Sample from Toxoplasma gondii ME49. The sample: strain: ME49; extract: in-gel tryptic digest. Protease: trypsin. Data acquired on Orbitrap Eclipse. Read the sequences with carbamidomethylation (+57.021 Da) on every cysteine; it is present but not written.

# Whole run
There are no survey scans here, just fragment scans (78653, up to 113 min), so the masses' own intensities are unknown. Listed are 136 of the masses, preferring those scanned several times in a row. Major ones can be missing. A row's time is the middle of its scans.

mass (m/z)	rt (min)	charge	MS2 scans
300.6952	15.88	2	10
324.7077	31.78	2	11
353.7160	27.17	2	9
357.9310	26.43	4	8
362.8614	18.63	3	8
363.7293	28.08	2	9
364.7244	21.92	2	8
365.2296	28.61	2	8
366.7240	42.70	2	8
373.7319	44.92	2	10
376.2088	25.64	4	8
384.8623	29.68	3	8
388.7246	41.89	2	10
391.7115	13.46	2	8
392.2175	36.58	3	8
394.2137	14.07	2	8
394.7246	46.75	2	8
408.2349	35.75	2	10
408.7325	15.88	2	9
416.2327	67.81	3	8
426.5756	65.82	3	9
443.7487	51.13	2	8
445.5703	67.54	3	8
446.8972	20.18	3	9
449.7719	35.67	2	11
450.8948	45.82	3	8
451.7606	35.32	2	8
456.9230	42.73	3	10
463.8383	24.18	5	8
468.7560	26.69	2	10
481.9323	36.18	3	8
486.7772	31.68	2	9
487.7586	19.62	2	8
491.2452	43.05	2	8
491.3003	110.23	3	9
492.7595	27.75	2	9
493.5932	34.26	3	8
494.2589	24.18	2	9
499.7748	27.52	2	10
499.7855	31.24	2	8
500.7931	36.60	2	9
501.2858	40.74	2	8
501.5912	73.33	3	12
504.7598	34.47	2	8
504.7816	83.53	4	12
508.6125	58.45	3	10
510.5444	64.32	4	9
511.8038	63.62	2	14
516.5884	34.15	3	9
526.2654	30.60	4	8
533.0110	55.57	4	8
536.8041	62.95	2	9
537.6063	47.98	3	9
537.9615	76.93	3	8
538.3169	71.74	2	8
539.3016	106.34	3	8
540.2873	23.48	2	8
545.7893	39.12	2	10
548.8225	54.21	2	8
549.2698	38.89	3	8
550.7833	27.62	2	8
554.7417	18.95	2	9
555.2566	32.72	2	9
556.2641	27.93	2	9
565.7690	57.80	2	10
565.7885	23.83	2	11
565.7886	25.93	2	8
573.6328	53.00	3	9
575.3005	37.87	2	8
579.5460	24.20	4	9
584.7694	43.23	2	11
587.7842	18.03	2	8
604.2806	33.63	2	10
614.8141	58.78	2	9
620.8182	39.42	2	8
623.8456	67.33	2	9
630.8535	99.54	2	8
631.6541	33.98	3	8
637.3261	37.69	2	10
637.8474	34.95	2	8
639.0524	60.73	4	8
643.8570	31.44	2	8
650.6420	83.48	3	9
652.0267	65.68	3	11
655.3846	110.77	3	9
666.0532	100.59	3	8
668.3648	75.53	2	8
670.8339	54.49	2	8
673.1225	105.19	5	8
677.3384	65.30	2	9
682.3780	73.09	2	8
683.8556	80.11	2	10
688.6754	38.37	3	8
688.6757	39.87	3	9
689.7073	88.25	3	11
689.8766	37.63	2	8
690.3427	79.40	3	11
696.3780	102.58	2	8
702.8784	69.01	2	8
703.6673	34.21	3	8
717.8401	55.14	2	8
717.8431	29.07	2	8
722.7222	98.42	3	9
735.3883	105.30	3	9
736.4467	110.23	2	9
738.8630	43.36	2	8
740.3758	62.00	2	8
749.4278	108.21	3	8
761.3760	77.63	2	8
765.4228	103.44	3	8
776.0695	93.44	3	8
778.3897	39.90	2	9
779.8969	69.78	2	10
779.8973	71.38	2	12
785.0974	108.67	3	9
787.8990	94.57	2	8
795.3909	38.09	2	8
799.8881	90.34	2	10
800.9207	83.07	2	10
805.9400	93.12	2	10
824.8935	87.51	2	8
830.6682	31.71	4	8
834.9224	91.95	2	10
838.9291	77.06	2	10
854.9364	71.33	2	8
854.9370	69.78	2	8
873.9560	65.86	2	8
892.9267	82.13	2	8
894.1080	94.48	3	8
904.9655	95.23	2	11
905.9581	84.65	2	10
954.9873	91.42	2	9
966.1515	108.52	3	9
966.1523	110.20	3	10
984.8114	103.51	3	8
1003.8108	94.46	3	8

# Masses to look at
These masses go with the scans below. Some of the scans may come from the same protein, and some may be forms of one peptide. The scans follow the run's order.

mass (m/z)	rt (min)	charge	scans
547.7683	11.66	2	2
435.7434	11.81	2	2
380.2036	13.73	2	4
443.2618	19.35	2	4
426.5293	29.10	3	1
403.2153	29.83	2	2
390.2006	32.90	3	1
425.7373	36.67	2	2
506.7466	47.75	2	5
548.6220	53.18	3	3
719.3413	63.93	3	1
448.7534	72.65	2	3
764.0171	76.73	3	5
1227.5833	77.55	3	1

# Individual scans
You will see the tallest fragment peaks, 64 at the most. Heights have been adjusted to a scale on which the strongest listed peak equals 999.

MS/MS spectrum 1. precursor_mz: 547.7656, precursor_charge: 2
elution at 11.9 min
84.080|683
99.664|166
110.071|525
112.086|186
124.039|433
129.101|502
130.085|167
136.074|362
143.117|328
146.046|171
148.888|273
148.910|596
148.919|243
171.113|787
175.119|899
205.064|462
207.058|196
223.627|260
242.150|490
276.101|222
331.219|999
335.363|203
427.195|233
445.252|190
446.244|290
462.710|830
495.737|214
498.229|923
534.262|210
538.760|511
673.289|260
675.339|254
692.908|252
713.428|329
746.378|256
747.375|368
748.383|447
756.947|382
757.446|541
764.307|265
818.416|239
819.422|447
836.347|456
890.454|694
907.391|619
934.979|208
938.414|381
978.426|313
Peptide matches:
* VAAYEDDRR: 99%
From: DEAD/DEAH box helicase domain-containing protein (TGME49_284050, S8F542)
Peaks accounted for: R-17 immonium 112.086, Y immonium 136.074, a2 143.117, b2 171.113, y1 175.119, b3 242.150, y2 331.219, y6(2+) 427.195, y3 446.244, y7(2+) 462.710, y8(2+) 498.229, b5 534.262, prec-18(2+) 538.760, y5-17 673.289, b7 764.307, y6-17 836.347, y7-17 907.391, y8-17 978.426

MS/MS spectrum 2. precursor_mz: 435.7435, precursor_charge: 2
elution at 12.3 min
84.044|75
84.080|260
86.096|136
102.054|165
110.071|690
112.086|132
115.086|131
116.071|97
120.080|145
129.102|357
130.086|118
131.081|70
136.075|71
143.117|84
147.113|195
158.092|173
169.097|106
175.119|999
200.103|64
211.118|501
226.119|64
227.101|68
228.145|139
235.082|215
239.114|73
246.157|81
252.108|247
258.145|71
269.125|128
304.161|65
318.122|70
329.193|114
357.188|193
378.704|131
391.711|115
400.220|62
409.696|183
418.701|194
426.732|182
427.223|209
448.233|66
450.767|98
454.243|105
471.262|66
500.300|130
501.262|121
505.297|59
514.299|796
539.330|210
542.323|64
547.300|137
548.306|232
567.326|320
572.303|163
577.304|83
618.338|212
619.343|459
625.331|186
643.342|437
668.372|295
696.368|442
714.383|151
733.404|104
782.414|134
Peptide matches:
* AREPLER: 99%
From: Uncharacterized protein (TGME49_257430, A0A125YXV7)
Peaks accounted for: E-18 immonium 84.044, L/I immonium 86.096, E immonium 102.054, R-17 immonium 112.086, y1-17 158.092, y1 175.119, b2-17 211.118, internal-EP 227.101, b2 228.145, y2 304.161, a3 329.193, b3 357.188, y6-17(2+) 391.711, y6(2+) 400.220, prec-18(2+) 426.732, b4 454.243, y4 514.299, a5 539.330, b5 567.326, y5-18 625.331, y5 643.342, a6 668.372, b6 696.368, y6-17 782.414

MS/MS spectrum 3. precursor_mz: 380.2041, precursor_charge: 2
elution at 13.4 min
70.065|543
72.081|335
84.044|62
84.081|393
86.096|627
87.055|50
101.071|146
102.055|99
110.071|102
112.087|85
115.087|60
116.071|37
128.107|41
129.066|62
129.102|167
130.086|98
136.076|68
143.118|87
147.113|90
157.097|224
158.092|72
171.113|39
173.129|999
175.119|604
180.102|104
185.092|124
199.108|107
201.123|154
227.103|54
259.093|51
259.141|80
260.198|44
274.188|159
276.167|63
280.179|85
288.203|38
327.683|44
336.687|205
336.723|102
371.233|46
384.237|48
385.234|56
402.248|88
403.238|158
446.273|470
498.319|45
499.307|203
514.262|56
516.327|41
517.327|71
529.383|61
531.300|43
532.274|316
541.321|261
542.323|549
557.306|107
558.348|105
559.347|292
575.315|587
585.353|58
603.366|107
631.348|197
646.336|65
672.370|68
Peptide matches:
* SPEGLTR: 95%
From: Uncharacterized protein (TGME49_257430, A0A125YXV7)
Peaks accounted for: P immonium 70.065, E-18 immonium 84.044, L/I immonium 86.096, E immonium 102.055, R-17 immonium 112.087, a2 157.097, y1-17 158.092, y1 175.119, b2 185.092, y2-17 259.141, y2 276.167, y6-18(2+) 327.683, y6(2+) 336.687, y4 446.273, y5-18 557.306, y5 575.315, y6 672.370

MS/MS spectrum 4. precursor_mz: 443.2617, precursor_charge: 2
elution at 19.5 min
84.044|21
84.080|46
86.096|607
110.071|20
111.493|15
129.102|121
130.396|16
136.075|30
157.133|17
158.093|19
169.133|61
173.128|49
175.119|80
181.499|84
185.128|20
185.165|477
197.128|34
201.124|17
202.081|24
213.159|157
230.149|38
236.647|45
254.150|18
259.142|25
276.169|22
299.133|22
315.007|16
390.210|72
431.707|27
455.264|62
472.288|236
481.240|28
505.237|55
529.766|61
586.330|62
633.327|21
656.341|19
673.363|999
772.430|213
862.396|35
Peptide matches:
* IVSNPVTR: 99%
From: DEAD/DEAH box helicase domain-containing protein (TGME49_284050, S8F542)
Peaks accounted for: L/I immonium 86.096, y1-17 158.093, internal-PV-28 169.133, internal-VT-28 173.128, y1 175.119, a2 185.165, internal-PV 197.128, internal-VT 201.124, internal-SN 202.081, b2 213.159, y4(2+) 236.647, y2-17 259.142, y2 276.169, internal-SNP 299.133, y4-17 455.264, y4 472.288, y5 586.330, y6-17 656.341, y6 673.363, y7 772.430

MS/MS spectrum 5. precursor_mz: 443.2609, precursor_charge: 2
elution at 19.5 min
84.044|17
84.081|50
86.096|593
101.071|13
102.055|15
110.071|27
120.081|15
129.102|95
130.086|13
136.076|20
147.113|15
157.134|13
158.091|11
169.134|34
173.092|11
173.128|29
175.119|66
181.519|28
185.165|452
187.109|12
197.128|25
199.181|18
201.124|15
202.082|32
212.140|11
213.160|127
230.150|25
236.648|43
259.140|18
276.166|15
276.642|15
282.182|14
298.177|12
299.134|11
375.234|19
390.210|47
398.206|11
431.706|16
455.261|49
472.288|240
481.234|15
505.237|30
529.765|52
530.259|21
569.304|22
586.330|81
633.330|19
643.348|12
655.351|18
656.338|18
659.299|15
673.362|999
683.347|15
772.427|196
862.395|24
The same precursor as scan 4 and at about the same time. Shared peaks include that scan's b2, y1, y2, y4, y4(2+), y5, y6 and y7.
Peptide matches:
* IVSNPVTR: 99%
From: DEAD/DEAH box helicase domain-containing protein (TGME49_284050, S8F542)
Peaks accounted for: L/I immonium 86.096, y1-17 158.091, internal-PV-28 169.134, internal-VT-28 173.128, y1 175.119, a2 185.165, internal-VS 187.109, internal-PV 197.128, internal-VT 201.124, internal-SN 202.082, b2 213.160, y4(2+) 236.648, y2-17 259.140, y2 276.166, b3-18 282.182, internal-PVT 298.177, internal-SNP 299.134, y3 375.234, internal-VSNP 398.206, y4-17 455.261, y4 472.288, y5-17 569.304, y5 586.330, y6-18 655.351, y6-17 656.338, y6 673.362, y7 772.427

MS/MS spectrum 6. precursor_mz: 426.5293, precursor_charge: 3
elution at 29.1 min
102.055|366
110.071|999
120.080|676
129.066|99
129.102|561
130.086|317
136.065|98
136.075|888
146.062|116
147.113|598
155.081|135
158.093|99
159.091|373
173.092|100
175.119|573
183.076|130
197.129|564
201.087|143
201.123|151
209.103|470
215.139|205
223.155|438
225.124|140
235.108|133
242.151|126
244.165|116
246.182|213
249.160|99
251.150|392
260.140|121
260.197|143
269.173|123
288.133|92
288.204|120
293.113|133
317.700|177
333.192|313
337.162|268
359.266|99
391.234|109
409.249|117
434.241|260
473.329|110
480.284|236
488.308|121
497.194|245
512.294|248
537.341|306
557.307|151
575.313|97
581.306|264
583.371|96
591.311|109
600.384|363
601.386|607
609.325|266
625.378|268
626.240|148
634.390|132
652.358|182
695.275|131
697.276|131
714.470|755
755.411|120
Peptide matches:
* AHQCEAFTWK: 99%
From: Uncharacterized protein (TGME49_257430, A0A125YXV7)
Peaks accounted for: E immonium 102.055, H immonium 110.071, F immonium 120.080, y1-18 129.102, y1-17 130.086, y1 147.113, W immonium 159.091, b2 209.103, y2 333.192, b3 337.162, y3 434.241, b4 497.194, y4 581.306, b5 626.240, b6 697.276

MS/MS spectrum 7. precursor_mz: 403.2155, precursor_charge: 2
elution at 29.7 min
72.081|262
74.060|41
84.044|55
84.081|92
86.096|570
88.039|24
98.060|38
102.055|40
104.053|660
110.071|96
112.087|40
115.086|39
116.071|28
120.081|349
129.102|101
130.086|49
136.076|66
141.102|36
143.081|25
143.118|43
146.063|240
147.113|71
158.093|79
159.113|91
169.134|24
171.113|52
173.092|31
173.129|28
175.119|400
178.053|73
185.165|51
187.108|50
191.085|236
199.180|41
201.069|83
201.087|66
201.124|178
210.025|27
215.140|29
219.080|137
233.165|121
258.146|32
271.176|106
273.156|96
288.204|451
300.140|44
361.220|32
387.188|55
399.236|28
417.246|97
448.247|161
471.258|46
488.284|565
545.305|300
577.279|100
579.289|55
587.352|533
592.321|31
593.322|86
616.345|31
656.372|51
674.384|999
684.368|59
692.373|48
Peptide matches:
* MSVAEIR: 99%
From: DEAD/DEAH box helicase domain-containing protein (TGME49_284050, S8F542)
Peaks accounted for: V immonium 72.081, E-18 immonium 84.044, L/I immonium 86.096, E immonium 102.055, M immonium 104.053, R-17 immonium 112.087, internal-VA-28 143.118, y1-17 158.093, internal-SV-28 159.113, internal-VA 171.113, internal-AE-28 173.092, y1 175.119, internal-SV 187.108, a2 191.085, b2-18 201.069, internal-AE 201.087, b2 219.080, internal-SVA 258.146, y2-17 271.176, y2 288.204, b3-18 300.140, internal-SVAE 387.188, y3-18 399.236, y3 417.246, y4-17 471.258, y4 488.284, y5 587.352, y6-18 656.372, y6 674.384

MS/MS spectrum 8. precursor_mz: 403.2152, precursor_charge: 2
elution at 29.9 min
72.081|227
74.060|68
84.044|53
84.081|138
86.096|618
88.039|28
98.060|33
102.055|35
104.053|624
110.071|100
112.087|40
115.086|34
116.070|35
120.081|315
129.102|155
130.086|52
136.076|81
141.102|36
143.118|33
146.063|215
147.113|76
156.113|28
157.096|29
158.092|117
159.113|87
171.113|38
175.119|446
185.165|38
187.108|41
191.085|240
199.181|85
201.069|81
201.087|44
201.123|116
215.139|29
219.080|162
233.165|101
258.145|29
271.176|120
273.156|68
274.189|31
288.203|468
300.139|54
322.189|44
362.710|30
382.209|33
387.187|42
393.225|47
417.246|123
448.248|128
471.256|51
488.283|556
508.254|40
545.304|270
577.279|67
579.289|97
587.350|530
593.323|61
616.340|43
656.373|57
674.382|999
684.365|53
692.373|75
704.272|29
The same precursor as scan 7 and at about the same time. The peaks in common include that scan's b2, y1, y2, y3, y4, y5 and y6.
Peptide matches:
* MSVAEIR: 99%
From: DEAD/DEAH box helicase domain-containing protein (TGME49_284050, S8F542)
Peaks accounted for: V immonium 72.081, E-18 immonium 84.044, L/I immonium 86.096, E immonium 102.055, M immonium 104.053, R-17 immonium 112.087, internal-VA-28 143.118, y1-17 158.092, internal-SV-28 159.113, internal-VA 171.113, y1 175.119, internal-SV 187.108, a2 191.085, b2-18 201.069, internal-AE 201.087, b2 219.080, internal-SVA 258.145, y2-17 271.176, y2 288.203, b3-18 300.139, internal-SVAE 387.187, y3 417.246, y4-17 471.256, y4 488.283, y5 587.350, y6-18 656.373, y6 674.382

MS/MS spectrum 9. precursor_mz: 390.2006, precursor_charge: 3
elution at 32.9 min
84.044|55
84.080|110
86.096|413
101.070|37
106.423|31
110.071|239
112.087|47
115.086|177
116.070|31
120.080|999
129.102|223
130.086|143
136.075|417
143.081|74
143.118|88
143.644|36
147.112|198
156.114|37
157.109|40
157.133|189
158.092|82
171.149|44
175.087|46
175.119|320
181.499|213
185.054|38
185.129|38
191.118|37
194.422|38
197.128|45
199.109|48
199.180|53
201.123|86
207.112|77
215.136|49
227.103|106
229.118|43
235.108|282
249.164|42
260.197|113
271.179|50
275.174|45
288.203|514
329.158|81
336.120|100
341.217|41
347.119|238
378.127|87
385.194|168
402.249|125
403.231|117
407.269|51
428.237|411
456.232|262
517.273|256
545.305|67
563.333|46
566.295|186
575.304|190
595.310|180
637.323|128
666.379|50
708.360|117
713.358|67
Peptide matches:
* RGGGGAFYDLR: 99%
From: DEAD/DEAH box helicase domain-containing protein (TGME49_284050, S8F542)
Peaks accounted for: L/I immonium 86.096, R-17 immonium 112.087, F immonium 120.080, Y immonium 136.075, y1-18 157.109, y1-17 158.092, y1 175.119, internal-DL-28 201.123, internal-DL 229.118, y2-17 271.179, y2 288.203, b5 385.194, y3 403.231, a6 428.237, b6 456.232, y4 566.295, y5 713.358

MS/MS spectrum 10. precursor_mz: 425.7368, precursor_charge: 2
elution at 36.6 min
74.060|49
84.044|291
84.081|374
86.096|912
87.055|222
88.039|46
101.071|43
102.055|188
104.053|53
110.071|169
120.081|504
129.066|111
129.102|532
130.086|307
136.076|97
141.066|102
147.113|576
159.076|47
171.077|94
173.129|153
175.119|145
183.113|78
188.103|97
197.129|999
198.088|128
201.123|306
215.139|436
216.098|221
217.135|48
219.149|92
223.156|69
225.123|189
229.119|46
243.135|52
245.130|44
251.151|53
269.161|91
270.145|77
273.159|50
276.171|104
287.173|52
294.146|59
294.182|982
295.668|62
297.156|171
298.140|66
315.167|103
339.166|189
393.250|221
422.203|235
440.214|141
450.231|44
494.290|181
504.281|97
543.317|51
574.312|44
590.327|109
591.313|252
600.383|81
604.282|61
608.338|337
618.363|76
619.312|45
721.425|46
Peptide matches:
* ELNTVFK: 99%
From: Uncharacterized protein (TGME49_257430, A0A125YXV7)
Peaks accounted for: T immonium 74.060, E-18 immonium 84.044, K-17 immonium 84.081, L/I immonium 86.096, N immonium 87.055, a1 102.055, F immonium 120.081, y1-18 129.102, y1-17 130.086, y1 147.113, internal-TV-28 173.129, internal-TV-18 183.113, internal-NT-28 188.103, internal-NT-18 198.088, internal-TV 201.123, a2 215.139, internal-NT 216.098, b2-18 225.123, b2 243.135, y2-18 276.171, y2 294.182, y5-18(2+) 295.668, internal-NTV-18 297.156, internal-NTV 315.167, b3-18 339.166, y3 393.250, b4-18 440.214, y5-18 590.327, y5-17 591.313, y5 608.338, y6 721.425

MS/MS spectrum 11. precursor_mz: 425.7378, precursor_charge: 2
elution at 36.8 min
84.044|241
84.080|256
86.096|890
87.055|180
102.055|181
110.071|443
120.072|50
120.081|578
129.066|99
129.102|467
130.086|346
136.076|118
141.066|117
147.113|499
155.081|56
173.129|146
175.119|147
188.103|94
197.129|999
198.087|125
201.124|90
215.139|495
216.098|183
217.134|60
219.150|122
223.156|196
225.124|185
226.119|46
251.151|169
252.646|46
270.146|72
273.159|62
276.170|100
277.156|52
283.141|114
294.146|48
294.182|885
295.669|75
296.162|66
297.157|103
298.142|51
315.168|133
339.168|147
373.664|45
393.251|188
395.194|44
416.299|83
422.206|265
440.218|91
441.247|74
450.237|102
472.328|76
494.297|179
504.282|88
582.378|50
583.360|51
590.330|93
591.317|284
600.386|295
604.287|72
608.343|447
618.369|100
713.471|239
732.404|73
The same precursor as scan 10 and at about the same time. Recurring here: scan 10's y1, y2, y3 and y5.
Peptide matches:
* ELNTVFK: 99%
From: Uncharacterized protein (TGME49_257430, A0A125YXV7)
Peaks accounted for: E-18 immonium 84.044, K-17 immonium 84.080, L/I immonium 86.096, N immonium 87.055, a1 102.055, F immonium 120.081, y1-18 129.102, y1-17 130.086, y1 147.113, internal-TV-28 173.129, internal-NT-28 188.103, internal-NT-18 198.087, internal-TV 201.124, a2 215.139, internal-NT 216.098, b2-18 225.124, y2-18 276.170, y2-17 277.156, y2 294.182, y5-18(2+) 295.669, y5-17(2+) 296.162, internal-NTV-18 297.157, internal-NTV 315.168, b3-18 339.168, y3 393.251, b4-18 440.218, y4 494.297, y5-18 590.330, y5-17 591.317, y5 608.343

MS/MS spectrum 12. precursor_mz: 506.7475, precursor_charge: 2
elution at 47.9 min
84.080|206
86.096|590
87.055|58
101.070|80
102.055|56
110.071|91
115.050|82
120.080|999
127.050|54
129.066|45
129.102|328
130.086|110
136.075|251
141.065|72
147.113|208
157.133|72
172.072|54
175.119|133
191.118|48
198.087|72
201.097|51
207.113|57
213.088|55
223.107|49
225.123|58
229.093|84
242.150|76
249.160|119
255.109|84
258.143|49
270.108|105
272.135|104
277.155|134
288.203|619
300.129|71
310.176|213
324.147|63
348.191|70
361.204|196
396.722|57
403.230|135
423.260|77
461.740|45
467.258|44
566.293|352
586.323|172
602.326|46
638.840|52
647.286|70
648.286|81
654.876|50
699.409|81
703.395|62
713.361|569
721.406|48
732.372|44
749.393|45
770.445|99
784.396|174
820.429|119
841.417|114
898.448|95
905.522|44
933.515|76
Compared with scan 9, the neutral mass is about 156.10 Da lighter. Recurring here: that scan's y1, y2, y3, y4 and y5. Moved by the same mass: scan 9's b5 to 229.093 (b4 here), b6 to 300.129 (b5 here).
Peptide matches:
* GGGGAFYDLR: 99%
From: DEAD/DEAH box helicase domain-containing protein (TGME49_284050, S8F542)
Peaks accounted for: L/I immonium 86.096, a2 87.055, internal-GA-28 101.070, b2 115.050, F immonium 120.080, internal-GA 129.066, Y immonium 136.075, b3 172.072, y1 175.119, a4 201.097, b4 229.093, a5 272.135, y2 288.203, b5 300.129, y3 403.230, y4 566.293, y5 713.361, y6 784.396, y7 841.417, y8 898.448
Probably mixed in: KRTESFALYIYK/3 at m/z 506.95, with y1 147.113, y2 310.176, y3 423.260, y4 586.323, b5 602.326, y5 699.409, b6 749.393, y6 770.445, b7 820.429, b8 933.515

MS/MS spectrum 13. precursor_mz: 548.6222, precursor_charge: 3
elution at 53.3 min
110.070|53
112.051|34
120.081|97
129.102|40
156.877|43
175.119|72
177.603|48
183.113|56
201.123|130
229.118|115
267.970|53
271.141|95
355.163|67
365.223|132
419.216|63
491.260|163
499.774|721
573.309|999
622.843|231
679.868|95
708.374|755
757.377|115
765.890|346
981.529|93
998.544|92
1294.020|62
Peptide matches:
* LDGNVFPGDSTRPLR: 99%
From: DEAD/DEAH box helicase domain-containing protein (TGME49_284050, S8F542)
Peaks accounted for: F immonium 120.081, y1 175.119, a2 201.123, b2 229.118, internal-GNV 271.141, y6(2+) 365.223, y9-17(2+) 491.260, y9(2+) 499.774, y10(2+) 573.309, y11(2+) 622.843, y12(2+) 679.868, y13(2+) 708.374, y14-17(2+) 757.377, y14(2+) 765.890, y9 998.544

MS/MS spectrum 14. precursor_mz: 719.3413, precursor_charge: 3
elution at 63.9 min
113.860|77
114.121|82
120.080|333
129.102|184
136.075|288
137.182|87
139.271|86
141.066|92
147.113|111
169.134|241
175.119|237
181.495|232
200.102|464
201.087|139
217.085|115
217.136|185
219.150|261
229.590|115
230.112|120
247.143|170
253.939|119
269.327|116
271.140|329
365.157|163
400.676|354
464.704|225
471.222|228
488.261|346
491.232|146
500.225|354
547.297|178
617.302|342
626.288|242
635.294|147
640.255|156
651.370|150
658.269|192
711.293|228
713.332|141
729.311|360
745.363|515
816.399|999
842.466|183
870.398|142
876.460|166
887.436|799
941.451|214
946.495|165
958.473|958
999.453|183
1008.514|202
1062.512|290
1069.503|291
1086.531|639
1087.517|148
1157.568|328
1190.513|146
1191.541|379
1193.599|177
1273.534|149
Peptide matches:
* QEAEAEAAQAAQAAAQEAQNR: 90%
From: Uncharacterized protein (TGME49_257430, A0A125YXV7)
Peaks accounted for: y1 175.119, internal-AQ 200.102, internal-EA 201.087, a2 230.112, internal-AAQ 271.140, y4 488.261, y5 617.302, b6-18 640.255, b6 658.269, b7-18 711.293, prec-18(3+) 713.332, b7 729.311, y6 745.363, y7 816.399, y8 887.436, y9-17 941.451, y9 958.473, y10-17 1069.503, y10 1086.531, y11 1157.568

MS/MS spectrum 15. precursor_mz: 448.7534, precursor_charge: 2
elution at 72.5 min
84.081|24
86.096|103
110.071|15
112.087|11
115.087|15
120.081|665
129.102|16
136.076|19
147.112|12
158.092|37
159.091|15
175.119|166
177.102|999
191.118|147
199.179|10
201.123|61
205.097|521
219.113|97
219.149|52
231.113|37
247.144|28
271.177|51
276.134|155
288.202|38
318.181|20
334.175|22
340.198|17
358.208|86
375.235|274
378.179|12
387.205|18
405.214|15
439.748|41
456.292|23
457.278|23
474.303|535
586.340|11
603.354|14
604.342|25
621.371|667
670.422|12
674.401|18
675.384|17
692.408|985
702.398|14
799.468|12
Peptide matches:
* GFAFVSLR: 99%
From: DEAD/DEAH box helicase domain-containing protein (TGME49_284050, S8F542)
Peaks accounted for: L/I immonium 86.096, R-17 immonium 112.087, F immonium 120.081, y1-17 158.092, y1 175.119, a2 177.102, internal-FA-28 191.118, internal-SL 201.123, b2 205.097, internal-FA 219.113, internal-FV-28 219.149, internal-FV 247.144, y2-17 271.177, b3 276.134, y2 288.202, internal-AFV 318.181, internal-FVS 334.175, y3-17 358.208, y3 375.235, internal-AFVS 405.214, prec-18(2+) 439.748, y4-18 456.292, y4-17 457.278, y4 474.303, y5-17 604.342, y5 621.371, y6-18 674.401, y6-17 675.384, y6 692.408

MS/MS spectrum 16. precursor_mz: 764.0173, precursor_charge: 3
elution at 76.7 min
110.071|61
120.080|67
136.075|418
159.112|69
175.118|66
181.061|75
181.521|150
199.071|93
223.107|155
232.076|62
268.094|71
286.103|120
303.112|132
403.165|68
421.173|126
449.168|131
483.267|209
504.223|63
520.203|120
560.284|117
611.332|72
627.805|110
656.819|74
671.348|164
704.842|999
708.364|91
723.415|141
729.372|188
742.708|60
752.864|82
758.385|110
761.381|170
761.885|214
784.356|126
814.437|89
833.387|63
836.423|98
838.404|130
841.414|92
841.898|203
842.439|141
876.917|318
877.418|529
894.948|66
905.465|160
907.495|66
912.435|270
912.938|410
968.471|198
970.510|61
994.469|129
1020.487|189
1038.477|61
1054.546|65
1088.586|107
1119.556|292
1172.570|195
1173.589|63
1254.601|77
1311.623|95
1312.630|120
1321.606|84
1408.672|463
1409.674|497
Peptide matches:
* ESSYAACLPGPHDFFQPNPR: 99%
From: DEAD/DEAH box helicase domain-containing protein (TGME49_284050, S8F542)
Peaks accounted for: H immonium 110.071, F immonium 120.080, Y immonium 136.075, y1 175.118, b2-18 199.071, internal-AC 232.076, b3-18 286.103, internal-AAC 303.112, b4-18 449.168, y4 483.267, internal-PGPHD 504.223, b5-18 520.203, y5 611.332, y10(2+) 627.805, y12(2+) 704.842, y13-17(2+) 752.864, y6 758.385, y13(2+) 761.381, y13(2+) 13C 761.885, y15(2+) 876.917, y15(2+) 13C 877.418, y7 905.465, y16(2+) 912.435, y16(2+) 13C 912.938, y8 1020.487, y10 1254.601, y11 1311.623, y11 13C 1312.630, y12 1408.672, y12 13C 1409.674

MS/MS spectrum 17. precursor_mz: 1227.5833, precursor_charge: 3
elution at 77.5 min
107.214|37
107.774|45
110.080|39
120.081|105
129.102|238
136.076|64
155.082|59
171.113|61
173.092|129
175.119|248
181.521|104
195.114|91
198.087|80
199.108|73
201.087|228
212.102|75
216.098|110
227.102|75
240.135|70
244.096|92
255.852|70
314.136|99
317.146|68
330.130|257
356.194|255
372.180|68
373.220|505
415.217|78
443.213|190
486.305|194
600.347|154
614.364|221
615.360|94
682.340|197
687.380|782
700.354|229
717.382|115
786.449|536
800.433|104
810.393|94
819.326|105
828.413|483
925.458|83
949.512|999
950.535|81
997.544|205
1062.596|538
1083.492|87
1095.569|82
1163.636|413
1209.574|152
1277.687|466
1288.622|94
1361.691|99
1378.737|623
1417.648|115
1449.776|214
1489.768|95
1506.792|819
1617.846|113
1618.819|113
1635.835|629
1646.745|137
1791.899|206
Peptide matches:
* AEELKEQPESFEGGDGGEGVEGATNTLYVSNLPTR: 99%
From: DEAD/DEAH box helicase domain-containing protein (TGME49_284050, S8F542)
Peaks accounted for: F immonium 120.081, Y immonium 136.076, internal-PT-28 171.113, a2 173.092, y1 175.119, internal-TN-18 198.087, internal-PT 199.108, b2 201.087, internal-TN 216.098, internal-PE 227.102, internal-PES 314.136, internal-TNT 317.146, b3 330.130, y3-17 356.194, y3 373.220, a4 415.217, b4 443.213, y4 486.305, y5 600.347, b6-18 682.340, y6 687.380, b6 700.354, y7 786.449, b7-18 810.393, b7 828.413, b8 925.458, y8 949.512, y9 1062.596, y10 1163.636, y11 1277.687, y12 1378.737, b12 1417.648, y13 1449.776, y14-17 1489.768, y14 1506.792, y15-17 1618.819, y15 1635.835

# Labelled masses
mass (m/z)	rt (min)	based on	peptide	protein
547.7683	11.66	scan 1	VAAYEDDRR	DEAD/DEAH box helicase domain-containing protein (S8F542)
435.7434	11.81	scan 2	AREPLER	Uncharacterized protein (A0A125YXV7)
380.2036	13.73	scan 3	SPEGLTR	Uncharacterized protein (A0A125YXV7)
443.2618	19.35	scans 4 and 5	IVSNPVTR	DEAD/DEAH box helicase domain-containing protein (S8F542)
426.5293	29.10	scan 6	AHQCEAFTWK	Uncharacterized protein (A0A125YXV7)
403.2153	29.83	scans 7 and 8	MSVAEIR	DEAD/DEAH box helicase domain-containing protein (S8F542)
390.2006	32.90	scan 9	RGGGGAFYDLR	DEAD/DEAH box helicase domain-containing protein (S8F542)
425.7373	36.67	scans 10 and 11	ELNTVFK	Uncharacterized protein (A0A125YXV7)
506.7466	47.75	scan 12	GGGGAFYDLR	DEAD/DEAH box helicase domain-containing protein (S8F542)
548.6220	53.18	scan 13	LDGNVFPGDSTRPLR	DEAD/DEAH box helicase domain-containing protein (S8F542)
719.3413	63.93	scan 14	QEAEAEAAQAAQAAAQEAQNR	Uncharacterized protein (A0A125YXV7)
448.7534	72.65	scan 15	GFAFVSLR	DEAD/DEAH box helicase domain-containing protein (S8F542)
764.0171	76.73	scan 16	ESSYAACLPGPHDFFQPNPR	DEAD/DEAH box helicase domain-containing protein (S8F542)
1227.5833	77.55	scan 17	AEELKEQPESFEGGDGGEGVEGATNTLYVSNLPTR	DEAD/DEAH box helicase domain-containing protein (S8F542)

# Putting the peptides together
- Scans 1, 4, 5, 7, 8, 9, 12, 13, 15, 16 and 17: 9 peptides of DEAD/DEAH box helicase domain-containing protein (TGME49_284050, S8F542). These scans cover residues 2203-2244, 2258-2265, 2269-2276, 2288-2302, 2397-2416, 2444-2452 and 2490-2500 of its 2564 residues.
- Scans 2, 3, 6, 10, 11 and 14: 5 peptides of Uncharacterized protein (TGME49_257430, A0A125YXV7). These scans cover residues 2021-2027, 2044-2064, 2081-2087, 2097-2106 and 2226-2232 of its 2250 residues.